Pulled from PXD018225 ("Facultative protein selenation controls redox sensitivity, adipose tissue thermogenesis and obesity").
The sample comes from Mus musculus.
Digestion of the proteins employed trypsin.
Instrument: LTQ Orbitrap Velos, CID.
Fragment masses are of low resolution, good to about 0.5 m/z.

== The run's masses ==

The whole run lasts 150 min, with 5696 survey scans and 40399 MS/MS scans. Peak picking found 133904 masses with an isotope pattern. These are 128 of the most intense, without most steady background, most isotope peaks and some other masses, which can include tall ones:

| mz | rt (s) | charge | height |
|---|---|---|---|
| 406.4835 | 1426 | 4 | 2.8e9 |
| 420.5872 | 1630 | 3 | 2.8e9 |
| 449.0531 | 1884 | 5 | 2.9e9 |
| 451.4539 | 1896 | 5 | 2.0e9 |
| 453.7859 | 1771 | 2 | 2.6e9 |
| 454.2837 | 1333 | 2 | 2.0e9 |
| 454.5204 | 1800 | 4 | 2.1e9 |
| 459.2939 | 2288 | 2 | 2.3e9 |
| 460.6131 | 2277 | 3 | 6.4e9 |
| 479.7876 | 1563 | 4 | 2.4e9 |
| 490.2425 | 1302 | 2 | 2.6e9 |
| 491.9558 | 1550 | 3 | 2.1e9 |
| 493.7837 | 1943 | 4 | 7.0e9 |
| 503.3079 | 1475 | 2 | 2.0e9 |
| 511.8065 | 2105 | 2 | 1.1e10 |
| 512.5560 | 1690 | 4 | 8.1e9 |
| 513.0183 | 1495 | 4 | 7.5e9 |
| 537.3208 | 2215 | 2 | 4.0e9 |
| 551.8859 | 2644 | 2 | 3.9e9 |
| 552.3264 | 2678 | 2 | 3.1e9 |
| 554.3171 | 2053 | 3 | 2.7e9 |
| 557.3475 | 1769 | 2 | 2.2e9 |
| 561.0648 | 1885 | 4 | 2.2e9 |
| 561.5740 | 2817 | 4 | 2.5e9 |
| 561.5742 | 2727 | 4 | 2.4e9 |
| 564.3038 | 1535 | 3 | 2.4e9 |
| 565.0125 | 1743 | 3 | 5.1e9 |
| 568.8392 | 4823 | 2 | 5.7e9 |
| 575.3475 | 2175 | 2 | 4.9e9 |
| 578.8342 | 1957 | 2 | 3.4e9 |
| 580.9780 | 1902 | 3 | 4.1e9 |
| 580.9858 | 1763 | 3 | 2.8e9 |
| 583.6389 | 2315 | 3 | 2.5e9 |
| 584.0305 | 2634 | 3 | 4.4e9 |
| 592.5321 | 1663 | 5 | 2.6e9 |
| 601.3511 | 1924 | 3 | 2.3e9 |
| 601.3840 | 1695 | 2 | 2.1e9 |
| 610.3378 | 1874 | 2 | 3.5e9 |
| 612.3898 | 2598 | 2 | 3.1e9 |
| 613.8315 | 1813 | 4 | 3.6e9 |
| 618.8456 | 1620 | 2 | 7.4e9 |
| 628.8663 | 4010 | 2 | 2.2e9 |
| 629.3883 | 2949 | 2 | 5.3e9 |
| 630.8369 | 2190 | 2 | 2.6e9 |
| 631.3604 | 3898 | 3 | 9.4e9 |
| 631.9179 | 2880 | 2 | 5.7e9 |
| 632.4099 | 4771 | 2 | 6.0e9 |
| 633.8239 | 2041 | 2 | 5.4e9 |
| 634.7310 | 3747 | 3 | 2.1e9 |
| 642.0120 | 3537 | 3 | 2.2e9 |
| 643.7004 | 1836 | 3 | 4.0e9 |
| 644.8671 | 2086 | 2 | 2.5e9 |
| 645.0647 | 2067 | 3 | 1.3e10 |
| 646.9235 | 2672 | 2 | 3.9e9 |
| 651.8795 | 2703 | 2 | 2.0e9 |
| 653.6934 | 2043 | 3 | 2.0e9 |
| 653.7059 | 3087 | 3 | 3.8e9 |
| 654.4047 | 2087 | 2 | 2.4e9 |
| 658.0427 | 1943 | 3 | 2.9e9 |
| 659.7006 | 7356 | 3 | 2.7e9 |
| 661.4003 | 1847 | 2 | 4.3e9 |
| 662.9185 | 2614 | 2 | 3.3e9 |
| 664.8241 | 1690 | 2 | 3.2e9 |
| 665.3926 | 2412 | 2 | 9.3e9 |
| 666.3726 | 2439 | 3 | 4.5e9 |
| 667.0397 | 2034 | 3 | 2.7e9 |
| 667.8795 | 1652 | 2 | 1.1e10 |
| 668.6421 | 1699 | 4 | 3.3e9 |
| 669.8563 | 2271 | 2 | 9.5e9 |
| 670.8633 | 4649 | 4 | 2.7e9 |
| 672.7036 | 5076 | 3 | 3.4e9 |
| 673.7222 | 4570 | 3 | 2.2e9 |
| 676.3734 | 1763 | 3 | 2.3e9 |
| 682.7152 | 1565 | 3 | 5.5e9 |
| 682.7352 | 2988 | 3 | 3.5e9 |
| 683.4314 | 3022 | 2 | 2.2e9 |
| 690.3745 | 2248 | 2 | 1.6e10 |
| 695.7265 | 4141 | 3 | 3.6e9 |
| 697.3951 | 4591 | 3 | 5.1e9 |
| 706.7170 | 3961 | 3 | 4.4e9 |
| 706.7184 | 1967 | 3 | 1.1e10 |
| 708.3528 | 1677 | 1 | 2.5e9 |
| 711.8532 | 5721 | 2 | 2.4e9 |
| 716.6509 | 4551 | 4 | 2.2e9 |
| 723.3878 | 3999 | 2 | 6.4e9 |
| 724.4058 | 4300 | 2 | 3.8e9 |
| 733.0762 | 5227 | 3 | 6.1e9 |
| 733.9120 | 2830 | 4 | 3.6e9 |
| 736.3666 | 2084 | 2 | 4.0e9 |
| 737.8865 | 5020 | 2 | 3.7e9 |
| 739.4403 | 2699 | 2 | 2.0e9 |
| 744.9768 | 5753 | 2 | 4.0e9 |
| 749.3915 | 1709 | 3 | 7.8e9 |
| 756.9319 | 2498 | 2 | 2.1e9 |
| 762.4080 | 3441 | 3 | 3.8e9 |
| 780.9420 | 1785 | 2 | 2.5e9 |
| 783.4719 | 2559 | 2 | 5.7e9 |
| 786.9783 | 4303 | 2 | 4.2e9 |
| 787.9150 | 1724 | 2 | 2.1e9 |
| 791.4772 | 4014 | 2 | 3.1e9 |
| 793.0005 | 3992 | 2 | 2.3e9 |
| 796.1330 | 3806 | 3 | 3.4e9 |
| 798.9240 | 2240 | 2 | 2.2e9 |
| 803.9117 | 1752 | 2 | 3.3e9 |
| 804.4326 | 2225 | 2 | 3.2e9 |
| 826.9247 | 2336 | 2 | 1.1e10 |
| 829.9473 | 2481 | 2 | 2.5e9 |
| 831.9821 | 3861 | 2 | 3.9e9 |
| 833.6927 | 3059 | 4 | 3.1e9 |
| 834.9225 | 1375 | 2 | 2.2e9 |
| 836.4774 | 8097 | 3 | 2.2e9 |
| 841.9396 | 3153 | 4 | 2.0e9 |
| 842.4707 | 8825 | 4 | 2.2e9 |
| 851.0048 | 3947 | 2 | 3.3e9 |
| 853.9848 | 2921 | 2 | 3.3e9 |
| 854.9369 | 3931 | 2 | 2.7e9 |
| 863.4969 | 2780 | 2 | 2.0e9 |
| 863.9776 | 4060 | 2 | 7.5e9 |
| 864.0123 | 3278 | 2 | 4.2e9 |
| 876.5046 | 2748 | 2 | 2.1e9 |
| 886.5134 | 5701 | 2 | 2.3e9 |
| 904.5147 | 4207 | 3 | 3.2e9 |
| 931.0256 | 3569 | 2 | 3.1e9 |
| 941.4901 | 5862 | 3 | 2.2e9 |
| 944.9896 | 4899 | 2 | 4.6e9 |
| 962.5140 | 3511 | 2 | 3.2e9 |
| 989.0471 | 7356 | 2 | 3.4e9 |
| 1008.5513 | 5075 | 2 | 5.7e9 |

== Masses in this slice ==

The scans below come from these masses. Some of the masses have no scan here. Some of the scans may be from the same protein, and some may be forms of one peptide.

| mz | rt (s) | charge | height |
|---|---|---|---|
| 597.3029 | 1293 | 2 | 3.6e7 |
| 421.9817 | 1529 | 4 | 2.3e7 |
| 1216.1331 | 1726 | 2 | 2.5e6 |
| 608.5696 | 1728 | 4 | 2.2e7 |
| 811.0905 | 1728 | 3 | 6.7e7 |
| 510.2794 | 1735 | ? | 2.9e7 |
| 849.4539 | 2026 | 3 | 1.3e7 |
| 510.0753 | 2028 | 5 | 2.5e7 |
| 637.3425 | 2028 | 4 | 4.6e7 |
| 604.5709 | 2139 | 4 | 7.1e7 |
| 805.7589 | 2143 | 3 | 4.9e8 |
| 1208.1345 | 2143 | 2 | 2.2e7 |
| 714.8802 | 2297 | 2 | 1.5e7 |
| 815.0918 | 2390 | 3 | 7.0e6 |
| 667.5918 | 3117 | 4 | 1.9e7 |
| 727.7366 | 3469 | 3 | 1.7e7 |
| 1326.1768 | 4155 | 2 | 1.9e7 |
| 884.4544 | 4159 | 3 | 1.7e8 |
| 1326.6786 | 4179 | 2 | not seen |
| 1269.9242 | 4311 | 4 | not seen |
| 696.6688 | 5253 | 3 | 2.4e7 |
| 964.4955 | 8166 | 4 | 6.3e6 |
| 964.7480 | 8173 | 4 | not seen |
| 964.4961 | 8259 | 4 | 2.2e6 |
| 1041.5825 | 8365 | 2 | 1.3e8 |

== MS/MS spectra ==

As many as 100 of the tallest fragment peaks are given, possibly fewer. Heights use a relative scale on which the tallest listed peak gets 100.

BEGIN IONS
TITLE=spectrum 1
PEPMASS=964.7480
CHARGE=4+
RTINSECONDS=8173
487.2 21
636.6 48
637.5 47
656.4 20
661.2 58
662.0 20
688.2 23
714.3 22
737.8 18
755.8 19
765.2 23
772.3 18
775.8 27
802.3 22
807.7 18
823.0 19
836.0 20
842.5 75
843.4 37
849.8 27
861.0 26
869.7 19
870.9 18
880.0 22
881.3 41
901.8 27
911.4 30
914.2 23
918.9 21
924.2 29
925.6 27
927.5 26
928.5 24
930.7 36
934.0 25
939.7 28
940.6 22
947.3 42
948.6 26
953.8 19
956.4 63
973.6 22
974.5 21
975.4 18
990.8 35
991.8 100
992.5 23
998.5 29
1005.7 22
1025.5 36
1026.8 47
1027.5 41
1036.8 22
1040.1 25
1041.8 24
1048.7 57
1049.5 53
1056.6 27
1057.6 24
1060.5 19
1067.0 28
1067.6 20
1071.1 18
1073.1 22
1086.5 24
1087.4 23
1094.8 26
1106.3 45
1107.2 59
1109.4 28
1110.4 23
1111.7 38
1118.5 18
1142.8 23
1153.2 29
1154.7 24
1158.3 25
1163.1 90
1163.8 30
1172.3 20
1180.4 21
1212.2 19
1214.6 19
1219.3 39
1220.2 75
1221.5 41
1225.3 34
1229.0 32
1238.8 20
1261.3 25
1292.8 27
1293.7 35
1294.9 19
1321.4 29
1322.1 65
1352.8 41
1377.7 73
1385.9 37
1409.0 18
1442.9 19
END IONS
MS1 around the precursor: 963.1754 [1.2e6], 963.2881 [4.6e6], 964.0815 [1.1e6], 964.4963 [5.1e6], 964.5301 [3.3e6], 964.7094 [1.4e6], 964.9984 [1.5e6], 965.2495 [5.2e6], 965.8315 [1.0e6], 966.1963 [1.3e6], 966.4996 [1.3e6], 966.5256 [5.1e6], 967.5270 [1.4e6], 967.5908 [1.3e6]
Ranked matches:
* [TMT6plex]-AVSPEEMLQGFLNNNSHLDK[TMT6plex]DC[Nethylmaleimide]GELILQ[Deamidated]R as its M+1 isotope, 0.50
Peak labels:
| m/z | ion |
|---|---|
| 772.3 | y6 |
| 991.8 | y14^2 |
| 1048.7 | y15^2 |
| 1163.1 | y17^2 |
| 1219.3 | y18^2 |
| 1292.8 | y19^2 |
| 1321.4 | y20^2 |
| 881.3 | y20^3 |
| 487.2 | b3 |
| 842.5 | b6 |
| 973.6 | b7 |
| 1086.5 | b8 |
| 1214.6 | b9 |
| 1106.3 | b18^2 |
| 843.4 | b6 M+1 |

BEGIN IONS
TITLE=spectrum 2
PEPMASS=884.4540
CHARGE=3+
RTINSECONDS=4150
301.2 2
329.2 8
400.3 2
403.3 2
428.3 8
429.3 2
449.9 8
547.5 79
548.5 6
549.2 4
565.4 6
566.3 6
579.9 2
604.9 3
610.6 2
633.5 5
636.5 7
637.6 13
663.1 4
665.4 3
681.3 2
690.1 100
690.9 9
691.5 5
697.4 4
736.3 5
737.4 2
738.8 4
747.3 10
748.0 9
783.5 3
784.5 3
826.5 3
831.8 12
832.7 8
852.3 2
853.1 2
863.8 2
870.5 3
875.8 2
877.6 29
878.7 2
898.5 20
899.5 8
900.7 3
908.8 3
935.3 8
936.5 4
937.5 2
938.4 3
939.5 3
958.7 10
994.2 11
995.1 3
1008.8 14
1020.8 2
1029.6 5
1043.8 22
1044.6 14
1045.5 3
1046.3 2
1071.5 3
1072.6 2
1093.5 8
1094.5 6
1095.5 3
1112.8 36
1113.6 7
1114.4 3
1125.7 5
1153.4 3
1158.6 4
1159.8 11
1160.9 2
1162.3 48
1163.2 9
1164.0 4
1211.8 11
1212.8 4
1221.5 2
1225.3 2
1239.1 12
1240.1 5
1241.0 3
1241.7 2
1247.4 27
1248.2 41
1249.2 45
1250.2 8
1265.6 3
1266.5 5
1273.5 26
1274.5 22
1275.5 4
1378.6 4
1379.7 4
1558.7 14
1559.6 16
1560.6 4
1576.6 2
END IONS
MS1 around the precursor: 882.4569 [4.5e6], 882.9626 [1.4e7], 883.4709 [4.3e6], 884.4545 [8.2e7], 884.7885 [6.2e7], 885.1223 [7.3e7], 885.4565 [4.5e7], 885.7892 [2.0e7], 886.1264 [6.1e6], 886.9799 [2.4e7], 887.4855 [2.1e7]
Ranked matches:
* [TMT6plex]-VVHAFDMEDLGDK[TMT6plex]AVYC[Nethylmaleimide]R, 0.99
Peak labels:
| m/z | ion |
|---|---|
| 665.4 | y4 |
| 736.3 | y5 |
| 1093.5 | y6 |
| 547.5 | y6^2 |
| 1265.6 | y8 |
| 1378.6 | y9 |
| 690.1 | y9^2 |
| 747.3 | y10^2 |
| 877.6 | y12^2 |
| 1008.8 | y14^2 |
| 1112.8 | y16^2 |
| 1162.3 | y17^2 |
| 329.2 | b1 |
| 428.3 | b2 |
| 565.4 | b3 |
| 636.5 | b4 |
| 783.5 | b5 |
| 898.5 | b6 |
| 1029.6 | b7 |
| 1158.6 | b8 |
| 1273.5 | b9 |
| 637.6 | b9^2 |
| 1558.7 | b12 |
| 958.7 | b13^2 |
| 994.2 | b14^2 |
| 1239.1 | b17^2 |
| 301.2 | a1 |
| 400.3 | a2 |
| 1043.8 | b15^2 or y15^2 |
| 429.3 | b2 M+1 |
| 737.4 | y5 M+1 |
| 899.5 | b6 M+1 |
| 1094.5 | y6 M+1 |
| 1274.5 | b9 M+1 |
| 1379.7 | y9 M+1 |
| 1559.6 | b12 M+1 |

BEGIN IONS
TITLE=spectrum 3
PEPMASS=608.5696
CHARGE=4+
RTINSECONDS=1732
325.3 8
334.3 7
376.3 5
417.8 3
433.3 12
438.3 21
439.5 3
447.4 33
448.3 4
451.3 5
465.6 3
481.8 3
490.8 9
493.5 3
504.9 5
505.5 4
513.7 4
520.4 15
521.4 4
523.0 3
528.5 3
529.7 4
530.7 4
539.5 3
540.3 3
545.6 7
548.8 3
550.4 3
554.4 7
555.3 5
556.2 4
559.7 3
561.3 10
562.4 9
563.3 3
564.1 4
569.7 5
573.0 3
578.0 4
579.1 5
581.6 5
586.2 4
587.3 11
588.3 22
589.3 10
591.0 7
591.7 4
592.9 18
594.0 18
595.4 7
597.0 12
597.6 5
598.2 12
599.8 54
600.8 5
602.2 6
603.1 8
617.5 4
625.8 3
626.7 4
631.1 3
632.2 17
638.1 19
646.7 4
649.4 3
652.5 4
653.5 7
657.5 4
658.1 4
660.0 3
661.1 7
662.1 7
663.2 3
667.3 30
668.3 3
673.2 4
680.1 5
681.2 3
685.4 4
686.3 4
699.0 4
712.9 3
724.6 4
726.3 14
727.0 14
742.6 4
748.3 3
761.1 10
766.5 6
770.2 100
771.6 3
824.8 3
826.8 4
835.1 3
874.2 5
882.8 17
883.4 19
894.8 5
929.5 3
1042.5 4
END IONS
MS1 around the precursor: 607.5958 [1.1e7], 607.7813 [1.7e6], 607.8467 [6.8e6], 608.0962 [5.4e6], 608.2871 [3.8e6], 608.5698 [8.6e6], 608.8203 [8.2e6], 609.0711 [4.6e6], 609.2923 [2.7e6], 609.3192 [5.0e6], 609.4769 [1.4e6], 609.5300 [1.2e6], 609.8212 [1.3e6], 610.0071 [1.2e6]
Ranked matches:
* [TMT6plex]-MK[TMT6plex]PDFSSAESPEM[Oxidation]SGK[TMT6plex], 0.99
Peak labels:
| m/z | ion |
|---|---|
| 376.3 | y1 |
| 433.3 | y2 |
| 520.4 | y3 |
| 667.3 | y4 |
| 447.4 | y6^2 |
| 490.8 | y7^2 |
| 726.3 | b9^2 |
| 770.2 | b10^2 |
| 883.4 | b12^2 |
| 761.1 | b10-H2O^2 |
| 521.4 | y3 M+1 |
| 668.3 | y4 M+1 |

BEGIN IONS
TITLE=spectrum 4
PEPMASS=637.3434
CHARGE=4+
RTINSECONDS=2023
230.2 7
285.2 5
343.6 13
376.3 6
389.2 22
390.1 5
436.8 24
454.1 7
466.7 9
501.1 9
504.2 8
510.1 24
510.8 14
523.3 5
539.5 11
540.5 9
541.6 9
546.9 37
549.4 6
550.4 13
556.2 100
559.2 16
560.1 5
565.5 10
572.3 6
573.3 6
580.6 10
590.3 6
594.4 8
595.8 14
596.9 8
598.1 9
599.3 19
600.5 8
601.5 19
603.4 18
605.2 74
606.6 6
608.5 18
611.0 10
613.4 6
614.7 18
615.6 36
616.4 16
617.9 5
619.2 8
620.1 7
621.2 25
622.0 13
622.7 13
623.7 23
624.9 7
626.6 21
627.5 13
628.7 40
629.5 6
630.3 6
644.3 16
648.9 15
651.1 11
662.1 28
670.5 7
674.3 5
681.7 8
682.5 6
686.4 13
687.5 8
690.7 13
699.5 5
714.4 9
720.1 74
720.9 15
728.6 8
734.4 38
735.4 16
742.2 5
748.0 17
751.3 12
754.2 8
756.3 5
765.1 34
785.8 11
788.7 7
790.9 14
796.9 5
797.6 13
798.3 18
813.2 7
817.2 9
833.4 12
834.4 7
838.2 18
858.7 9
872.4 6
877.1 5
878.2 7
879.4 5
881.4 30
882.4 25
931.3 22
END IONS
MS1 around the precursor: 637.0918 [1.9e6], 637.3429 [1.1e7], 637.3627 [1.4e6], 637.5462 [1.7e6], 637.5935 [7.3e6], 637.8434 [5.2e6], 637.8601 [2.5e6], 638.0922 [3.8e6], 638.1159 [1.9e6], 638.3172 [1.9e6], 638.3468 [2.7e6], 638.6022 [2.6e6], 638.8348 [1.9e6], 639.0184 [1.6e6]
Ranked matches:
* [TMT6plex]-RANDADK[TMT6plex]APMHFMVDTLR, 0.99
Peak labels:
| m/z | ion |
|---|---|
| 389.2 | y3 |
| 504.2 | y4 |
| 603.4 | y5 |
| 734.4 | y6 |
| 881.4 | y7 |
| 838.2 | y12^2 |
| 931.3 | y14^2 |
| 686.4 | b4 |
| 872.4 | b6 |
| 436.8 | b6^2 |
| 615.6 | b7^2 |
| 699.5 | b9^2 |
| 765.1 | b10^2 |
| 833.4 | b11^2 |
| 556.2 | b11^3 |
| 605.2 | b12^3 |
| 720.1 | b15^3 |
| 390.1 | y3 M+1 |
| 687.5 | b4 M+1 |
| 735.4 | y6 M+1 |

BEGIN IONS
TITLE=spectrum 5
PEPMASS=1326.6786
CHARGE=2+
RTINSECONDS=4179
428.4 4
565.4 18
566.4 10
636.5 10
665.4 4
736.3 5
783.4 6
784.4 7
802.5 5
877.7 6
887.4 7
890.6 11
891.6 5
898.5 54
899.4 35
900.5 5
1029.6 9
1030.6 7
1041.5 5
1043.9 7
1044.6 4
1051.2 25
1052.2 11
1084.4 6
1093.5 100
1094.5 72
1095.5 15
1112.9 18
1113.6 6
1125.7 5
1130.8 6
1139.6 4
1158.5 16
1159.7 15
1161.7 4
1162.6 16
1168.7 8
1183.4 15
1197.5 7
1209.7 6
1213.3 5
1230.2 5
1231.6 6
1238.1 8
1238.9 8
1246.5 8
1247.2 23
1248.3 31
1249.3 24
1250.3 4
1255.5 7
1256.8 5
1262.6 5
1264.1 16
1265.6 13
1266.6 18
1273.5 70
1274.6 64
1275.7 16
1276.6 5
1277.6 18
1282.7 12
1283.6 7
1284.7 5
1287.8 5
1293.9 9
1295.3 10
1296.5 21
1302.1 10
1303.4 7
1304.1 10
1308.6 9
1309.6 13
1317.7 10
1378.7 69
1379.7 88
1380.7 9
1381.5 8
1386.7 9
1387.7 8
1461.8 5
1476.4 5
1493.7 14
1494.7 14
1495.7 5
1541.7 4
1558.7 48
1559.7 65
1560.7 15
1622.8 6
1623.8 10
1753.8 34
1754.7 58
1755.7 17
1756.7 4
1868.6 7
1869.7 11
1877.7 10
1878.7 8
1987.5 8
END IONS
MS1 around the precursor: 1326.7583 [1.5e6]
Ranked matches:
* [TMT6plex]-VVHAFDMEDLGDK[TMT6plex]AVYC[Nethylmaleimide]R as its M+1 isotope, 0.99
Peak labels:
| m/z | ion |
|---|---|
| 665.4 | y4 |
| 736.3 | y5 |
| 1093.5 | y6 |
| 1265.6 | y8 |
| 1378.7 | y9 |
| 1493.7 | y10 |
| 1622.8 | y11 |
| 1753.8 | y12 |
| 1043.9 | y15^2 |
| 565.4 | b3 |
| 783.4 | b5 |
| 898.5 | b6 |
| 1029.6 | b7 |
| 1158.5 | b8 |
| 1273.5 | b9 |
| 1386.7 | b10 |
| 1558.7 | b12 |
| 1255.5 | b9-H2O |
| 1541.7 | b12-NH3 |
| 899.4 | b6 M+1 |
| 1030.6 | b7 M+1 |
| 1094.5 | y6 M+1 |
| 1159.7 | b8 M+1 |
| 1274.6 | b9 M+1 |
| 1387.7 | b10 M+1 |
| 1494.7 | y10 M+1 |

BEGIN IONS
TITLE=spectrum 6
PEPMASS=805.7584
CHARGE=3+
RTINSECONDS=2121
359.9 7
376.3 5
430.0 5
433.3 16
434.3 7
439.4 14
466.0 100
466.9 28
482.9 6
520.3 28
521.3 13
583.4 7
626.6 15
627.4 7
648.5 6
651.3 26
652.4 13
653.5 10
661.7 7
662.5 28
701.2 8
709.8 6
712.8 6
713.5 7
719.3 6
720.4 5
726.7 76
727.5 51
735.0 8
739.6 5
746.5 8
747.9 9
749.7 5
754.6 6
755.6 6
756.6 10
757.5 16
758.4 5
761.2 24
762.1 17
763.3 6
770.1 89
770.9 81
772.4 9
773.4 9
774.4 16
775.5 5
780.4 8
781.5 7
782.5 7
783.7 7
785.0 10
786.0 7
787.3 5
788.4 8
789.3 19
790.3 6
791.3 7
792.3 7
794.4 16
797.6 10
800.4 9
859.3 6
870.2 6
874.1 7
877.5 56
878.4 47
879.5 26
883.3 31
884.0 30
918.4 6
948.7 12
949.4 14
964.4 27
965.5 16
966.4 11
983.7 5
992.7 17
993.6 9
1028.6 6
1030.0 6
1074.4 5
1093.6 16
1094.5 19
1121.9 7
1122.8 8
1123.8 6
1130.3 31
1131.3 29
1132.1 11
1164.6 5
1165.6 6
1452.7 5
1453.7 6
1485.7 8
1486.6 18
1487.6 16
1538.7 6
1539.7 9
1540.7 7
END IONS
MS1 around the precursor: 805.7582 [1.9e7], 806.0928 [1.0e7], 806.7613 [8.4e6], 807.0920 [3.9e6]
Relative to scan 3, this peptide measures about 16.00 Da lighter. Recurring here: scan 3's b9^2, b10^2, b12^2, y1, y2 and y3. Moved by the same mass, divided by the ion's charge: that scan's y4 to 651.3, y6^2 to 439.4, y7^2 to 482.9.
Ranked matches:
* [TMT6plex]-MK[TMT6plex]PDFSSAESPEMSGK[TMT6plex], 0.99
Peak labels:
| m/z | ion |
|---|---|
| 376.3 | y1 |
| 433.3 | y2 |
| 520.3 | y3 |
| 651.3 | y4 |
| 780.4 | y5 |
| 877.5 | y6 |
| 439.4 | y6^2 |
| 964.4 | y7 |
| 482.9 | y7^2 |
| 1093.6 | y8 |
| 1485.7 | y12 |
| 359.9 | b2^2 |
| 466.0 | b4^2 |
| 726.7 | b9^2 |
| 1538.7 | b10 |
| 770.1 | b10^2 |
| 883.3 | b12^2 |
| 948.7 | b13^2 |
| 797.6 | b3-H2O |
| 626.6 | y10^2 or b7^2 |
| 652.4 | y4 M+1 |
| 965.5 | y7 M+1 |

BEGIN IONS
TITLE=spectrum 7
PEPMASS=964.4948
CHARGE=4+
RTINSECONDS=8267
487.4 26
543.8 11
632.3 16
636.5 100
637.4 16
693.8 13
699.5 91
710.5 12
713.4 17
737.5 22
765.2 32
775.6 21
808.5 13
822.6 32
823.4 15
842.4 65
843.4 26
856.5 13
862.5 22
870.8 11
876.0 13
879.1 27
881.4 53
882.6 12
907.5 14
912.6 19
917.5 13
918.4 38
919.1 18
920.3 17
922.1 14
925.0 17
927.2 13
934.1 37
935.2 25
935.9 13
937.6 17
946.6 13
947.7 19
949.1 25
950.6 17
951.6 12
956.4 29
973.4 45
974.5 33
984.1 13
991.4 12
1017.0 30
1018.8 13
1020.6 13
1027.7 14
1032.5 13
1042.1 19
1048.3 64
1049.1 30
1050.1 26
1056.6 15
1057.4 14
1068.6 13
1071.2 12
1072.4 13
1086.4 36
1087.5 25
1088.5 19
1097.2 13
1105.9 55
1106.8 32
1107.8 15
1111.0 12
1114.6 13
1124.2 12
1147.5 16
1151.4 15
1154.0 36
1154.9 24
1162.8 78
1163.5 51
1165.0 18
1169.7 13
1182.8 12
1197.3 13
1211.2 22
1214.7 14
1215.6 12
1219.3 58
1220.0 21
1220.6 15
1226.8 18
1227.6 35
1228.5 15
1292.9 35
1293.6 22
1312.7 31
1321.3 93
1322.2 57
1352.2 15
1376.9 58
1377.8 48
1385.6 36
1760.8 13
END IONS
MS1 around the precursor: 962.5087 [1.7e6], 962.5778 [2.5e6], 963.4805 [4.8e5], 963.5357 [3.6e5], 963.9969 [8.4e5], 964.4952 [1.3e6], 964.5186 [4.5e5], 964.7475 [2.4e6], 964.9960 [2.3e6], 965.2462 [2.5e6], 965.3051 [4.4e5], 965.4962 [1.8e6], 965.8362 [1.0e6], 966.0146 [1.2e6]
Ranked matches:
* [TMT6plex]-AVSPEEMLQGFLNN[Deamidated]NSHLDK[TMT6plex]DC[Nethylmaleimide]GELILQR, 0.65
* [TMT6plex]-AVSPEEMLQGFLNNN[Deamidated]SHLDK[TMT6plex]DC[Nethylmaleimide]GELILQR, 0.20
* [TMT6plex]-AVSPEEMLQGFLNNNSHLDK[TMT6plex]DC[Nethylmaleimide]GELILQ[Deamidated]R, 0.05
Peak labels for the first candidate:
| m/z | ion |
|---|---|
| 1056.6 | y8 |
| 765.2 | y10^2 |
| 822.6 | y11^2 |
| 879.1 | y12^2 |
| 947.7 | y13^2 |
| 991.4 | y14^2 |
| 1105.9 | y16^2 |
| 737.5 | y16^3 |
| 1162.8 | y17^2 |
| 1219.3 | y18^2 |
| 1292.9 | y19^2 |
| 1321.3 | y20^2 |
| 1385.6 | y21^2 |
| 713.4 | b5 |
| 842.4 | b6 |
| 973.4 | b7 |
| 1086.4 | b8 |
| 1214.7 | b9 |
| 1760.8 | b14 |
| 934.1 | b21^3 |
| 1227.6 | b28^3 |
| 487.4 | b3 or b7^2 |
| 881.4 | b14^2 or y20^3 |
| 1048.3 | y15^2 or y24^3 |
| 843.4 | b6 M+1 |
| 974.5 | b7 M+1 |
| 1087.5 | b8 M+1 |
| 1215.6 | b9 M+1 |

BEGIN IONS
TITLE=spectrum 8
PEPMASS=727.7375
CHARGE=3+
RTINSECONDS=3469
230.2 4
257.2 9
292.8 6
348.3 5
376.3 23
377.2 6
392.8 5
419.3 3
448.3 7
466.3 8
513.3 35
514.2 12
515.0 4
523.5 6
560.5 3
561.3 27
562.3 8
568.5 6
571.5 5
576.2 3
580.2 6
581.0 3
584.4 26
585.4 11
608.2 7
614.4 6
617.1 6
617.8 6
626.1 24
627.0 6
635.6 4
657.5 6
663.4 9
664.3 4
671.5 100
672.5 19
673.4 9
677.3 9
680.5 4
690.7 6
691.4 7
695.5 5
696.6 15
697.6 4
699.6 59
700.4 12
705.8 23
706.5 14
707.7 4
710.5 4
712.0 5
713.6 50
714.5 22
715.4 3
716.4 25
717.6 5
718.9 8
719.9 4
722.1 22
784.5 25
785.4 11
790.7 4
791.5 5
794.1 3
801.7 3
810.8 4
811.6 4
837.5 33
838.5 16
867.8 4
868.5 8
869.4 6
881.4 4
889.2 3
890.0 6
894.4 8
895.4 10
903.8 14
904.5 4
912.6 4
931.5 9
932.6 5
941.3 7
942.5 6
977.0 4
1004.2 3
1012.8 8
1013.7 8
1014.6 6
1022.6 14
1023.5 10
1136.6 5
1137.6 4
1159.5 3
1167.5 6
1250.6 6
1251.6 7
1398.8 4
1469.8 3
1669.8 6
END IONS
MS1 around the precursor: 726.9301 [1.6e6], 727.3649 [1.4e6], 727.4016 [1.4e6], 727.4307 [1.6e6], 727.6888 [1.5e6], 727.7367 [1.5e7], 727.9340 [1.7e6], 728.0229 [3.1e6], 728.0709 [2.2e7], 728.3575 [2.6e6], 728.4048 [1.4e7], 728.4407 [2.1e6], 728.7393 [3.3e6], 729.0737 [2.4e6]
Ranked matches:
* [TMT6plex]-AFLYLGQNNFAEAHK[TMT6plex], 0.99
Peak labels:
| m/z | ion |
|---|---|
| 376.3 | y1 |
| 513.3 | y2 |
| 257.2 | y2^2 |
| 584.4 | y3 |
| 292.8 | y3^2 |
| 713.6 | y4 |
| 784.5 | y5 |
| 392.8 | y5^2 |
| 931.5 | y6 |
| 466.3 | y6^2 |
| 523.5 | y7^2 |
| 1159.5 | y8 |
| 448.3 | b2 |
| 561.3 | b3 |
| 837.5 | b5 |
| 1022.6 | b7 |
| 1136.6 | b8 |
| 626.1 | b9^2 |
| 699.6 | b10^2 |
| 903.8 | b14^2 |
| 695.5 | y4-H2O |
| 894.4 | b6 or b14-H2O^2 |
| 377.2 | y1 M+1 |
| 514.2 | y2 M+1 |
| 562.3 | b3 M+1 |
| 585.4 | y3 M+1 |
| 714.5 | y4 M+1 |
| 785.4 | y5 M+1 |
| 838.5 | b5 M+1 |
| 932.6 | y6 M+1 |
| 1023.5 | b7 M+1 |
| 1137.6 | b8 M+1 |

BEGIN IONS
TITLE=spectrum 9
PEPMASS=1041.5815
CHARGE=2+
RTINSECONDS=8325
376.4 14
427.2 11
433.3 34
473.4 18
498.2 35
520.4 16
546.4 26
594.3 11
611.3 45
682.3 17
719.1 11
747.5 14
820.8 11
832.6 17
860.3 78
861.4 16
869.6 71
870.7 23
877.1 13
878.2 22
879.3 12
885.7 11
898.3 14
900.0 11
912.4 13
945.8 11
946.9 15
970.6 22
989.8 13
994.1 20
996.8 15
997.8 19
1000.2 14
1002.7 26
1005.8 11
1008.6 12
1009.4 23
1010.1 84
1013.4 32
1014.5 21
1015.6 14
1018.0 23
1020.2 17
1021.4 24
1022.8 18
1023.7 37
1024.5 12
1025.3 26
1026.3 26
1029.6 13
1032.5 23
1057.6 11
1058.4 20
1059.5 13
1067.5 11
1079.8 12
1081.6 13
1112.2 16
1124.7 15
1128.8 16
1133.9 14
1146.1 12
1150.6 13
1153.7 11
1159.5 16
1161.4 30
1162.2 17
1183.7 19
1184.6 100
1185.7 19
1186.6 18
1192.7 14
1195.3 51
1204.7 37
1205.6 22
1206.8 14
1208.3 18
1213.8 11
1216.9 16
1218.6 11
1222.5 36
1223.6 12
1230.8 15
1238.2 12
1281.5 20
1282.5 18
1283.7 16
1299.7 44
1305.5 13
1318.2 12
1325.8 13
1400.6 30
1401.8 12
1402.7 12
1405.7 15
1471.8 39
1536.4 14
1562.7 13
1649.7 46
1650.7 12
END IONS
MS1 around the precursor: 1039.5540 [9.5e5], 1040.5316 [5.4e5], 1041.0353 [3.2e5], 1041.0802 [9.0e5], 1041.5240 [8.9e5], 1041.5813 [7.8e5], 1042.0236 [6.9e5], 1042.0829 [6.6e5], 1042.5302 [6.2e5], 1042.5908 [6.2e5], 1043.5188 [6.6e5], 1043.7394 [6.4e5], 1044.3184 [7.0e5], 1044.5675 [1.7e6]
Ranked matches:
* C[Nethylmaleimide]VVALATDPNILNLSGK[TMT6plex], 0.99
Peak labels:
| m/z | ion |
|---|---|
| 433.3 | y2 |
| 520.4 | y3 |
| 747.5 | y5 |
| 860.3 | y6 |
| 1184.6 | y9 |
| 1299.7 | y10 |
| 1400.6 | y11 |
| 1471.8 | y12 |
| 427.2 | b3 |
| 498.2 | b4 |
| 611.3 | b5 |
| 682.3 | b6 |
| 898.3 | b8 |
| 1222.5 | b11 |
| 1562.7 | b14 |
| 1649.7 | b15 |
| 1032.5 | p-H2O^2 |
| 861.4 | y6 M+1 |
| 1185.7 | y9 M+1 |
| 1223.6 | b11 M+1 |
| 1401.8 | y11 M+1 |
| 1650.7 | b15 M+1 |

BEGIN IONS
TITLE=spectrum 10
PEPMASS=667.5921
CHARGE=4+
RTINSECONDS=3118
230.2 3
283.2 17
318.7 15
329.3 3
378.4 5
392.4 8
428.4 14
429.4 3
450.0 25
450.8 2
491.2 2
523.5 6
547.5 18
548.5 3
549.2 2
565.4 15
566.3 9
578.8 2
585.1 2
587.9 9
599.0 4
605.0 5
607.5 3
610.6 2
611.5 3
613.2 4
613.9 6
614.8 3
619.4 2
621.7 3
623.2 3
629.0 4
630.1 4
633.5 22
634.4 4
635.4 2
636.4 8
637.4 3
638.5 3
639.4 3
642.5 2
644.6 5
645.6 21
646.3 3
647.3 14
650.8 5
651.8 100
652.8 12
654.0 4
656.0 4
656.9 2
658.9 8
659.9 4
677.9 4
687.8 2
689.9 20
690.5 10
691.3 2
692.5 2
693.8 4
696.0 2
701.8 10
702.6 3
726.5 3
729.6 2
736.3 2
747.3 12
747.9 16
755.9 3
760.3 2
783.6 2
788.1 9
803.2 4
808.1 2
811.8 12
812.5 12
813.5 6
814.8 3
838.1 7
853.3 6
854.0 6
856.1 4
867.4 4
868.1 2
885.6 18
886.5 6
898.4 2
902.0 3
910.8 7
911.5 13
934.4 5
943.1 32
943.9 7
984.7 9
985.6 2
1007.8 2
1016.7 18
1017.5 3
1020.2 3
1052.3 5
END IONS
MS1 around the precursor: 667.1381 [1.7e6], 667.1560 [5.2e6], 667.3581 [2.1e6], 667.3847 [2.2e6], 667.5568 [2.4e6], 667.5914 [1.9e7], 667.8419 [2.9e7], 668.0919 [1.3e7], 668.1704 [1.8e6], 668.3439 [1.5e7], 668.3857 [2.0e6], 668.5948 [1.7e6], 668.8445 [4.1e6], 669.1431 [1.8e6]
Compared with scan 2, this peptide measures about 16.00 Da heavier. Shared peaks include that scan's b1, b2, b3, b4, b5, b6, y5 and y9^2. Shifted by that mass, divided by the ion's charge: that scan's b9^2 to 645.6, y12^2 to 885.6, y14^2 to 1016.7.
Ranked matches:
* [TMT6plex]-VVHAFDM[Oxidation]EDLGDK[TMT6plex]AVYC[Nethylmaleimide]R, 0.99
Peak labels:
| m/z | ion |
|---|---|
| 736.3 | y5 |
| 633.5 | y8^2 |
| 689.9 | y9^2 |
| 811.8 | y11^2 |
| 885.6 | y12^2 |
| 943.1 | y13^2 |
| 1016.7 | y14^2 |
| 329.3 | b1 |
| 428.4 | b2 |
| 565.4 | b3 |
| 283.2 | b3^2 |
| 636.4 | b4 |
| 318.7 | b4^2 |
| 783.6 | b5 |
| 898.4 | b6 |
| 450.0 | b6^2 |
| 587.9 | b8^2 |
| 645.6 | b9^2 |
| 788.1 | b12^2 |
| 647.3 | y4-H2O |
| 547.5 | y6^2 or b3-H2O |
| 701.8 | b10^2 or y15^3 |
| 429.4 | b2 M+1 |
| 637.4 | b4 M+1 |

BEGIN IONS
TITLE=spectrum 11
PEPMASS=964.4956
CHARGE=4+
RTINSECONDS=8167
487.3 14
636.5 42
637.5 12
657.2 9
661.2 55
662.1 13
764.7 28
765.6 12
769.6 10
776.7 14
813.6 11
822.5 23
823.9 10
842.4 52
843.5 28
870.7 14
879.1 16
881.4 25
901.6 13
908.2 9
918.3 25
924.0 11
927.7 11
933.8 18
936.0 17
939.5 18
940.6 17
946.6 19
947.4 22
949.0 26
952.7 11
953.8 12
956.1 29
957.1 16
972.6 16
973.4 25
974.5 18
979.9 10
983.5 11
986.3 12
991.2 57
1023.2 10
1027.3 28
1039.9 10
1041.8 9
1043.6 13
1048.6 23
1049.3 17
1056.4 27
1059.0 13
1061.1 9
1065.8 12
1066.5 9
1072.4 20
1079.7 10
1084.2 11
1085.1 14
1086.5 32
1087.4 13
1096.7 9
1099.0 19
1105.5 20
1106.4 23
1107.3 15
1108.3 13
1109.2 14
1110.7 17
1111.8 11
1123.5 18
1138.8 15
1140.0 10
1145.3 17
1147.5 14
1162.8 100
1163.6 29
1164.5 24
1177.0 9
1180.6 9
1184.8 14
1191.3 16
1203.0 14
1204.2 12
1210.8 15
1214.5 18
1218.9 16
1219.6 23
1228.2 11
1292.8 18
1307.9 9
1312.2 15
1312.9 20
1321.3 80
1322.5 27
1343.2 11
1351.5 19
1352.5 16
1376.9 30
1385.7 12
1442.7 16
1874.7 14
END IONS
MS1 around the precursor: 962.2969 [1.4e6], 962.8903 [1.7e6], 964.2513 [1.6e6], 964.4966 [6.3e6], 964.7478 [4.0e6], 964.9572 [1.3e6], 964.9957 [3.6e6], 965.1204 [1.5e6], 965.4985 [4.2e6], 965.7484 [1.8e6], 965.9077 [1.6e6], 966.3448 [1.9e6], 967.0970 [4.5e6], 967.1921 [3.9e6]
Ranked matches:
* [TMT6plex]-AVSPEEMLQGFLNNN[Deamidated]SHLDK[TMT6plex]DC[Nethylmaleimide]GELILQR, 0.50
* [TMT6plex]-AVSPEEMLQGFLN[Deamidated]NNSHLDK[TMT6plex]DC[Nethylmaleimide]GELILQR, 0.30
* [TMT6plex]-AVSPEEMLQGFLNN[Deamidated]NSHLDK[TMT6plex]DC[Nethylmaleimide]GELILQR, 0.15
Peak labels for the first candidate:
| m/z | ion |
|---|---|
| 1056.4 | y8 |
| 822.5 | y11^2 |
| 879.1 | y12^2 |
| 991.2 | y14^2 |
| 661.2 | y14^3 |
| 1048.6 | y15^2 |
| 1105.5 | y16^2 |
| 1162.8 | y17^2 |
| 1292.8 | y19^2 |
| 1321.3 | y20^2 |
| 487.3 | b3 |
| 842.4 | b6 |
| 973.4 | b7 |
| 1086.5 | b8 |
| 1214.5 | b9 |
| 636.5 | b10^2 |
| 1106.4 | b18^2 |
| 972.6 | b16-H2O^2 |
| 843.5 | b6 M+1 |
| 974.5 | b7 M+1 |
| 1087.4 | b8 M+1 |

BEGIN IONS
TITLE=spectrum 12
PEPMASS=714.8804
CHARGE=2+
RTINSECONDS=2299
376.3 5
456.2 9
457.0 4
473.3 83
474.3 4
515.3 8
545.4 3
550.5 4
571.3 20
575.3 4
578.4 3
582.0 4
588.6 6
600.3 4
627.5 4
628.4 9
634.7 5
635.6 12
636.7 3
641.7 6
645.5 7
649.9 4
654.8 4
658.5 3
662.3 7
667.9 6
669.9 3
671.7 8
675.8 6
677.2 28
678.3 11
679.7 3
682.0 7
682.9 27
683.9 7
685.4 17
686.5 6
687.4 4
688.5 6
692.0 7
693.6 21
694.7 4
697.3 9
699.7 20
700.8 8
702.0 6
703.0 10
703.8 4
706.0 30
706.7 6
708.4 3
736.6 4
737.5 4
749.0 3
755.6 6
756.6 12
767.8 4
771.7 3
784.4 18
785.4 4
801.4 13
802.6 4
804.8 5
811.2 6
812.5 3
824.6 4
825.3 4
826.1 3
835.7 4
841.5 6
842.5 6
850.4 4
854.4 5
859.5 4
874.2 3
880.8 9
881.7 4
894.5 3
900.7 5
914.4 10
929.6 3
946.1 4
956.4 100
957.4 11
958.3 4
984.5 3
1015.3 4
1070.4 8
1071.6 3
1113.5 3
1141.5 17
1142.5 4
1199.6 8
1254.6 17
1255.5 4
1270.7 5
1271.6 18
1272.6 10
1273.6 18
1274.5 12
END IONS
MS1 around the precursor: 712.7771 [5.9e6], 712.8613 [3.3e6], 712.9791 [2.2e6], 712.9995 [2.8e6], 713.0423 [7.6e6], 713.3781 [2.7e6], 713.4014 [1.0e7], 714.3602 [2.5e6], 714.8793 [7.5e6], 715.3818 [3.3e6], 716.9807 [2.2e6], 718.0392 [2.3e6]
Ranked matches:
* [TMT6plex]-GC[Nethylmaleimide]LGVGDNALR, 0.99
Peak labels:
| m/z | ion |
|---|---|
| 473.3 | y4 |
| 801.4 | y8 |
| 914.4 | y9 |
| 515.3 | b2 |
| 628.4 | b3 |
| 685.4 | b4 |
| 784.4 | b5 |
| 841.5 | b6 |
| 956.4 | b7 |
| 1070.4 | b8 |
| 1141.5 | b9 |
| 1254.6 | b10 |
| 456.2 | y4-NH3 |
| 571.3 | y5-NH3 |
| 600.3 | a3 |
| 706.0 | p-H2O^2 |
| 474.3 | y4 M+1 |
| 686.5 | b4 M+1 |
| 785.4 | b5 M+1 |
| 802.6 | y8 M+1 |
| 957.4 | b7 M+1 |
| 1071.6 | b8 M+1 |
| 1255.5 | b10 M+1 |

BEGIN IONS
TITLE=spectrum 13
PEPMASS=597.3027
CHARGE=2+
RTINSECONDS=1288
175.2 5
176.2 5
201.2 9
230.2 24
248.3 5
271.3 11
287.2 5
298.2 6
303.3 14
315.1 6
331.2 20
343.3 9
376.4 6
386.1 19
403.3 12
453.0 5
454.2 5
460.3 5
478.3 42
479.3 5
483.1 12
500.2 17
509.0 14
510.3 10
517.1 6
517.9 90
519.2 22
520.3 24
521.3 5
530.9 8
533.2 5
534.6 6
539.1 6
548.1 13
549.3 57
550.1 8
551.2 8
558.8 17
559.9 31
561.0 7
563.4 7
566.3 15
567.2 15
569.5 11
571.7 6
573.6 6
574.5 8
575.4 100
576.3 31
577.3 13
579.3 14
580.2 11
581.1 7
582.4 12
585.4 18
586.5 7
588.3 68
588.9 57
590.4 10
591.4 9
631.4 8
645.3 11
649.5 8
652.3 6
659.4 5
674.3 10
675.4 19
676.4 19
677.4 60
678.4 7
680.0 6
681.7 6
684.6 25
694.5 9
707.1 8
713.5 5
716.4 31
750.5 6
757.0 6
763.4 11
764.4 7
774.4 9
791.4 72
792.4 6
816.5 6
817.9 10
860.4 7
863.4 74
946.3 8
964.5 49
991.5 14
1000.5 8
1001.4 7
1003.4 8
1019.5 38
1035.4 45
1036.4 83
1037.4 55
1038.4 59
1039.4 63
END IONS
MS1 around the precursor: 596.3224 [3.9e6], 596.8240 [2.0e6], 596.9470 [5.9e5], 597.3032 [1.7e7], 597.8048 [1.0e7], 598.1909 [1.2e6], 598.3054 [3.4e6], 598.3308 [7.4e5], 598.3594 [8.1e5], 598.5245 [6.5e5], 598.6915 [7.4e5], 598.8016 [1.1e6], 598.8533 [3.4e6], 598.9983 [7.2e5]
Ranked matches:
* [TMT6plex]-TFAQNC[Nethylmaleimide]R, 0.99
Peak labels:
| m/z | ion |
|---|---|
| 175.2 | y1 |
| 517.1 | y3 |
| 645.3 | y4 |
| 716.4 | y5 |
| 863.4 | y6 |
| 331.2 | b1 |
| 478.3 | b2 |
| 549.3 | b3 |
| 677.4 | b4 |
| 791.4 | b5 |
| 1019.5 | b6 |
| 386.1 | y2-NH3 |
| 460.3 | b2-H2O |
| 659.4 | b4-H2O |
| 774.4 | b5-NH3 |
| 303.3 | a1 |
| 991.5 | a6 |
| 588.3 | p-H2O^2 |
| 479.3 | b2 M+1 |
| 678.4 | b4 M+1 |
| 792.4 | b5 M+1 |

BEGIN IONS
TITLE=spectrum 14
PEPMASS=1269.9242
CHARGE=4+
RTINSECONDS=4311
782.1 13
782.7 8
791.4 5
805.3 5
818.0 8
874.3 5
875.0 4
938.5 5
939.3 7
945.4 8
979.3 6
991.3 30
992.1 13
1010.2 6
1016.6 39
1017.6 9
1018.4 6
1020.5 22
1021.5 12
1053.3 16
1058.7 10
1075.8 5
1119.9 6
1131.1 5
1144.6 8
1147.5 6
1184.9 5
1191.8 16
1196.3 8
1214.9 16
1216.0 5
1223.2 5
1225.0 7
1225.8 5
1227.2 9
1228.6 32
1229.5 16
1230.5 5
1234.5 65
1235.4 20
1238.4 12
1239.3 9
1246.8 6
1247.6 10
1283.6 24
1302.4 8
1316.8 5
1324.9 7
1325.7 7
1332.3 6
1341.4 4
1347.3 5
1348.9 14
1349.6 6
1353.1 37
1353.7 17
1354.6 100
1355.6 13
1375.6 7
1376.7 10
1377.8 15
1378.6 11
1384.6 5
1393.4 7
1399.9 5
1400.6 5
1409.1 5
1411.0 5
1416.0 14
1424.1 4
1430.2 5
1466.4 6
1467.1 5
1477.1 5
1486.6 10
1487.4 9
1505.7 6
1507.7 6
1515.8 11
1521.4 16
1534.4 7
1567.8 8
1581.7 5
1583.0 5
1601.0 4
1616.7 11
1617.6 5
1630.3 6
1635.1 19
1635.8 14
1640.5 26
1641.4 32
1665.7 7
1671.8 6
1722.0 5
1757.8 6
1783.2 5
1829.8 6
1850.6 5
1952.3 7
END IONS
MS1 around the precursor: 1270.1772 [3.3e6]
Ranked matches:
* [TMT6plex]-TALFENDK[TMT6plex]NAAIENDSVK[TMT6plex]PTRPSSNAIEFPDANC[Nethylmaleimide]AGVK[TMT6plex] as its M+1 isotope, 0.55
* [TMT6plex]-TALFENDK[TMT6plex]NAAIENDSVK[TMT6plex]PTRPSSN[Deamidated]AIEFPDANC[Nethylmaleimide]AGVK[TMT6plex], 0.15
* [TMT6plex]-TALFENDK[TMT6plex]NAAIEN[Deamidated]DSVK[TMT6plex]PTRPSSNAIEFPDANC[Nethylmaleimide]AGVK[TMT6plex], 0.10
* [TMT6plex]-TALFENDK[TMT6plex]NAAIENDSVK[TMT6plex]PTRPSSNAIEFPDAN[Deamidated]C[Nethylmaleimide]AGVK[TMT6plex], 0.05
Peak labels for the first candidate:
| m/z | ion |
|---|---|
| 945.4 | y6 |
| 1016.6 | y7 |
| 1228.6 | y9 |
| 1375.6 | y10 |
| 1214.9 | y20^2 |
| 1393.4 | y21^2 |
| 991.3 | y23^3 |
| 1722.0 | y27^2 |
| 1353.1 | y31^3 |
| 1521.4 | y35^3 |
| 791.4 | b5 |
| 1020.5 | b7 |
| 1377.8 | b8 |
| 782.1 | b10^2 |
| 1053.3 | b15^2 |
| 1234.5 | b28^3 |
| 1283.6 | b29^3 |
| 1416.0 | b33^3 |
| 1567.8 | b37^3 |
| 1486.6 | y23^2 or y11-H2O |
| 1017.6 | y7 M+1 |
| 1021.5 | b7 M+1 |
| 1229.5 | y9 M+1 |

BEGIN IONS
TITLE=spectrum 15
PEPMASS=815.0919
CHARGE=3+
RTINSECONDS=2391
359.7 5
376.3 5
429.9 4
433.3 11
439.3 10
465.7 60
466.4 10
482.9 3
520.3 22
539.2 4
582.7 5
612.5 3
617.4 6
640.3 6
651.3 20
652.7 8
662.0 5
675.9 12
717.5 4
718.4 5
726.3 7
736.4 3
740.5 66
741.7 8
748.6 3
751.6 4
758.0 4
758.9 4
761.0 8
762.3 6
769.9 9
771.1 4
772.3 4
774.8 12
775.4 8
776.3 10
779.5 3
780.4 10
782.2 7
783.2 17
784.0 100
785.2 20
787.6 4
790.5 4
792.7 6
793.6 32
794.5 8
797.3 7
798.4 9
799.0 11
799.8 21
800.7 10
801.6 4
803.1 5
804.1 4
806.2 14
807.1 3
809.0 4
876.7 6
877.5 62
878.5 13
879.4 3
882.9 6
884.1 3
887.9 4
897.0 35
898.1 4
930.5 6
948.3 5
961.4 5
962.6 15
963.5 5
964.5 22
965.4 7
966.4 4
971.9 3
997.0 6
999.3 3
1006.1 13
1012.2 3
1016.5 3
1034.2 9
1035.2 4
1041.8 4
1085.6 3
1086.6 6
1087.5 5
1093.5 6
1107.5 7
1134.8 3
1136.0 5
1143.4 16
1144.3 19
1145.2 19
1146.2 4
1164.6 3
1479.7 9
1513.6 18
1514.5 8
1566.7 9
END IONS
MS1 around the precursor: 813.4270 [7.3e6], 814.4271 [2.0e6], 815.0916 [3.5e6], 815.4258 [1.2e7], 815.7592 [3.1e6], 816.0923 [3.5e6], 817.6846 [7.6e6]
Against scan 6, this peptide measures about 28.00 Da heavier. The peaks in common include scan 6's y2, y3, y4, y5, y6, y6^2, y7 and y8. Moved by the same mass, divided by the ion's charge: scan 6's b9^2 to 740.5, b10 to 1566.7, b10^2 to 784.0, b12^2 to 897.0, b13^2 to 962.6.
Ranked matches:
* [TMT6plex]-MK[TMT6plex]PDFS[Formyl]SAESPEMSGK[TMT6plex], 0.55
* [TMT6plex]-MK[TMT6plex]PDFSS[Formyl]AESPEMSGK[TMT6plex], 0.30
Peak labels for the first candidate:
| m/z | ion |
|---|---|
| 376.3 | y1 |
| 433.3 | y2 |
| 520.3 | y3 |
| 651.3 | y4 |
| 780.4 | y5 |
| 877.5 | y6 |
| 439.3 | y6^2 |
| 964.5 | y7 |
| 1093.5 | y8 |
| 1164.6 | y9 |
| 582.7 | y9^2 |
| 1513.6 | y12 |
| 718.4 | b2 |
| 930.5 | b4 |
| 465.7 | b4^2 |
| 640.3 | b7^2 |
| 675.9 | b8^2 |
| 1479.7 | b9 |
| 740.5 | b9^2 |
| 1566.7 | b10 |
| 784.0 | b10^2 |
| 897.0 | b12^2 |
| 962.6 | b13^2 |
| 1006.1 | b14^2 |
| 762.3 | y5-H2O |
| 798.4 | b3-NH3 |
| 787.6 | a3 |
| 878.5 | y6 M+1 |
| 965.4 | y7 M+1 |
| 1514.5 | y12 M+1 |

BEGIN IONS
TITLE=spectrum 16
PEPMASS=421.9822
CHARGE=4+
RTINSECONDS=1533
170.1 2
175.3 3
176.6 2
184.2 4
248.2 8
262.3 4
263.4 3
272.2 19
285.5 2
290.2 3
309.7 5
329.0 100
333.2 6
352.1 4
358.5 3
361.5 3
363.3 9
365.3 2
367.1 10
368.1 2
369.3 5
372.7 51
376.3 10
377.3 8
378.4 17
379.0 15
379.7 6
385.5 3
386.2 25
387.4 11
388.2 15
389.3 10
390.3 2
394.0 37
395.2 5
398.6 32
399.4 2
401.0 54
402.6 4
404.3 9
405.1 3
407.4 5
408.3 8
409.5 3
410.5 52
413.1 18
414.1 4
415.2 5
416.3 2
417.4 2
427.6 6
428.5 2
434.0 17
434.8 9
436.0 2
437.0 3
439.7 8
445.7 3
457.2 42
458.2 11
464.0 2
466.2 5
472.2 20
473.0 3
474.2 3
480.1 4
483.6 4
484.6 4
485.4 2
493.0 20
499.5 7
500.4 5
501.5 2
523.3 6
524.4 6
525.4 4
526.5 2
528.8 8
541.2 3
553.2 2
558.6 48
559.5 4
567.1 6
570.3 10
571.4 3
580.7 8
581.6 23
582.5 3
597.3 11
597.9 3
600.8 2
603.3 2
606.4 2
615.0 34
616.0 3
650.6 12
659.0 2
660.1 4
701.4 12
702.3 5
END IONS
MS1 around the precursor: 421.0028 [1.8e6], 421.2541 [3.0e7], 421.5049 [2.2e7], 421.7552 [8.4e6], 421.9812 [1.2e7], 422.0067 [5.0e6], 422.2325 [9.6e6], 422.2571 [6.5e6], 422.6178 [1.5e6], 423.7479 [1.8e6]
Ranked matches:
* [TMT6plex]-RVGNSGDAPELSPR as its M+1 isotope, 0.50
Peak labels:
| m/z | ion |
|---|---|
| 272.2 | y2 |
| 472.2 | y4 |
| 386.2 | b1 |
| 329.0 | b4^2 |
| 372.7 | b5^2 |
| 401.0 | b6^2 |
| 457.2 | a2 |
| 473.0 | y4 M+1 |

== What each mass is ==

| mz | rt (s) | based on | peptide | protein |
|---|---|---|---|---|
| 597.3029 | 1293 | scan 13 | [TMT6plex]-TFAQNC[Nethylmaleimide]R | Fbxl20 (or a close relative) |
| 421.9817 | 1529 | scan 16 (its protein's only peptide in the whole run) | [TMT6plex]-RVGNSGDAPELSPR as its M+1 isotope (uncertain) | Luzp1, if the peptide is right (rests on one peptide) |
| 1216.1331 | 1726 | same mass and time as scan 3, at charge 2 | [TMT6plex]-MK[TMT6plex]PDFSSAESPEM[Oxidation]SGK[TMT6plex] | Dhrs1 |
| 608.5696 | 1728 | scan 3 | [TMT6plex]-MK[TMT6plex]PDFSSAESPEM[Oxidation]SGK[TMT6plex] | Dhrs1 |
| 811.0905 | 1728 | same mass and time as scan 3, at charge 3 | [TMT6plex]-MK[TMT6plex]PDFSSAESPEM[Oxidation]SGK[TMT6plex] | Dhrs1 |
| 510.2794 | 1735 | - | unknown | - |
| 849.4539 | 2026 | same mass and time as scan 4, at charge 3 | [TMT6plex]-RANDADK[TMT6plex]APMHFMVDTLR | Serhl |
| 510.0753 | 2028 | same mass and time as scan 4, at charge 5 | [TMT6plex]-RANDADK[TMT6plex]APMHFMVDTLR | Serhl |
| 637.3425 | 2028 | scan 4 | [TMT6plex]-RANDADK[TMT6plex]APMHFMVDTLR | Serhl |
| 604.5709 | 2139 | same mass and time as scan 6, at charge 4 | [TMT6plex]-MK[TMT6plex]PDFSSAESPEMSGK[TMT6plex] | Dhrs1 |
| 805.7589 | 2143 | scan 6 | [TMT6plex]-MK[TMT6plex]PDFSSAESPEMSGK[TMT6plex] | Dhrs1 |
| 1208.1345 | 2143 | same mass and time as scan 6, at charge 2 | [TMT6plex]-MK[TMT6plex]PDFSSAESPEMSGK[TMT6plex] | Dhrs1 |
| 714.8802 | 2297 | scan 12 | [TMT6plex]-GC[Nethylmaleimide]LGVGDNALR | Fbxl20 |
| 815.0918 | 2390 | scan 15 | [TMT6plex]-MK[TMT6plex]PDFS[Formyl]SAESPEMSGK[TMT6plex] (site uncertain) | Dhrs1 |
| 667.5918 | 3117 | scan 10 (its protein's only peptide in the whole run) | [TMT6plex]-VVHAFDM[Oxidation]EDLGDK[TMT6plex]AVYC[Nethylmaleimide]R | Cisd1 (rests on one peptide) |
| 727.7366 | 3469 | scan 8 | [TMT6plex]-AFLYLGQNNFAEAHK[TMT6plex] | Trappc12 |
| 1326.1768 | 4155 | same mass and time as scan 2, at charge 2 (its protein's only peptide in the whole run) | [TMT6plex]-VVHAFDMEDLGDK[TMT6plex]AVYC[Nethylmaleimide]R | Cisd1 (rests on one peptide) |
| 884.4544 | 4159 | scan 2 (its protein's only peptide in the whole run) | [TMT6plex]-VVHAFDMEDLGDK[TMT6plex]AVYC[Nethylmaleimide]R | Cisd1 (rests on one peptide) |
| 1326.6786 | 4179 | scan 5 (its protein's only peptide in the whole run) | [TMT6plex]-VVHAFDMEDLGDK[TMT6plex]AVYC[Nethylmaleimide]R as its M+1 isotope | Cisd1 (rests on one peptide) |
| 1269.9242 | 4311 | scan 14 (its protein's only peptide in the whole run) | [TMT6plex]-TALFENDK[TMT6plex]NAAIENDSVK[TMT6plex]PTRPSSNAIEFPDANC[Nethylmaleimide]AGVK[TMT6plex] as its M+1 isotope (uncertain) | Luzp1 (rests on one peptide) |
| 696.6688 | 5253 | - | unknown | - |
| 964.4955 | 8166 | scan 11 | [TMT6plex]-AVSPEEMLQGFLNNN[Deamidated]SHLDK[TMT6plex]DC[Nethylmaleimide]GELILQR (site uncertain) | Serhl |
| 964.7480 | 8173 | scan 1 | [TMT6plex]-AVSPEEMLQGFLNNNSHLDK[TMT6plex]DC[Nethylmaleimide]GELILQ[Deamidated]R as its M+1 isotope (uncertain) | Serhl, if the peptide is right |
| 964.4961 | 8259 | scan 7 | [TMT6plex]-AVSPEEMLQGFLNN[Deamidated]NSHLDK[TMT6plex]DC[Nethylmaleimide]GELILQR (site uncertain) | Serhl |
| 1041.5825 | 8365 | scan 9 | C[Nethylmaleimide]VVALATDPNILNLSGK[TMT6plex] | Dhrs1 |

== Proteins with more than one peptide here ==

- Scans 3, 6, 9 and 15: 2 peptides of Dehydrogenase/reductase SDR family member 1 (Dhrs1, Q99L04). These scans cover residues 219-251 of its 313 residues.
- Scans 4, 7 and 11: 2 peptides of Serine hydrolase-like protein (Serhl, Q9EPB5). These scans cover residues 164-192 and 249-266 of its 311 residues. Scan 1 may belong here too.
- Scans 12 and 13: 2 peptides of F-box/LRR-repeat protein 20 (Fbxl20, Q9CZV8). These scans cover residues 100-117 of its 436 residues. 1 of the peptides could also come from a close relative.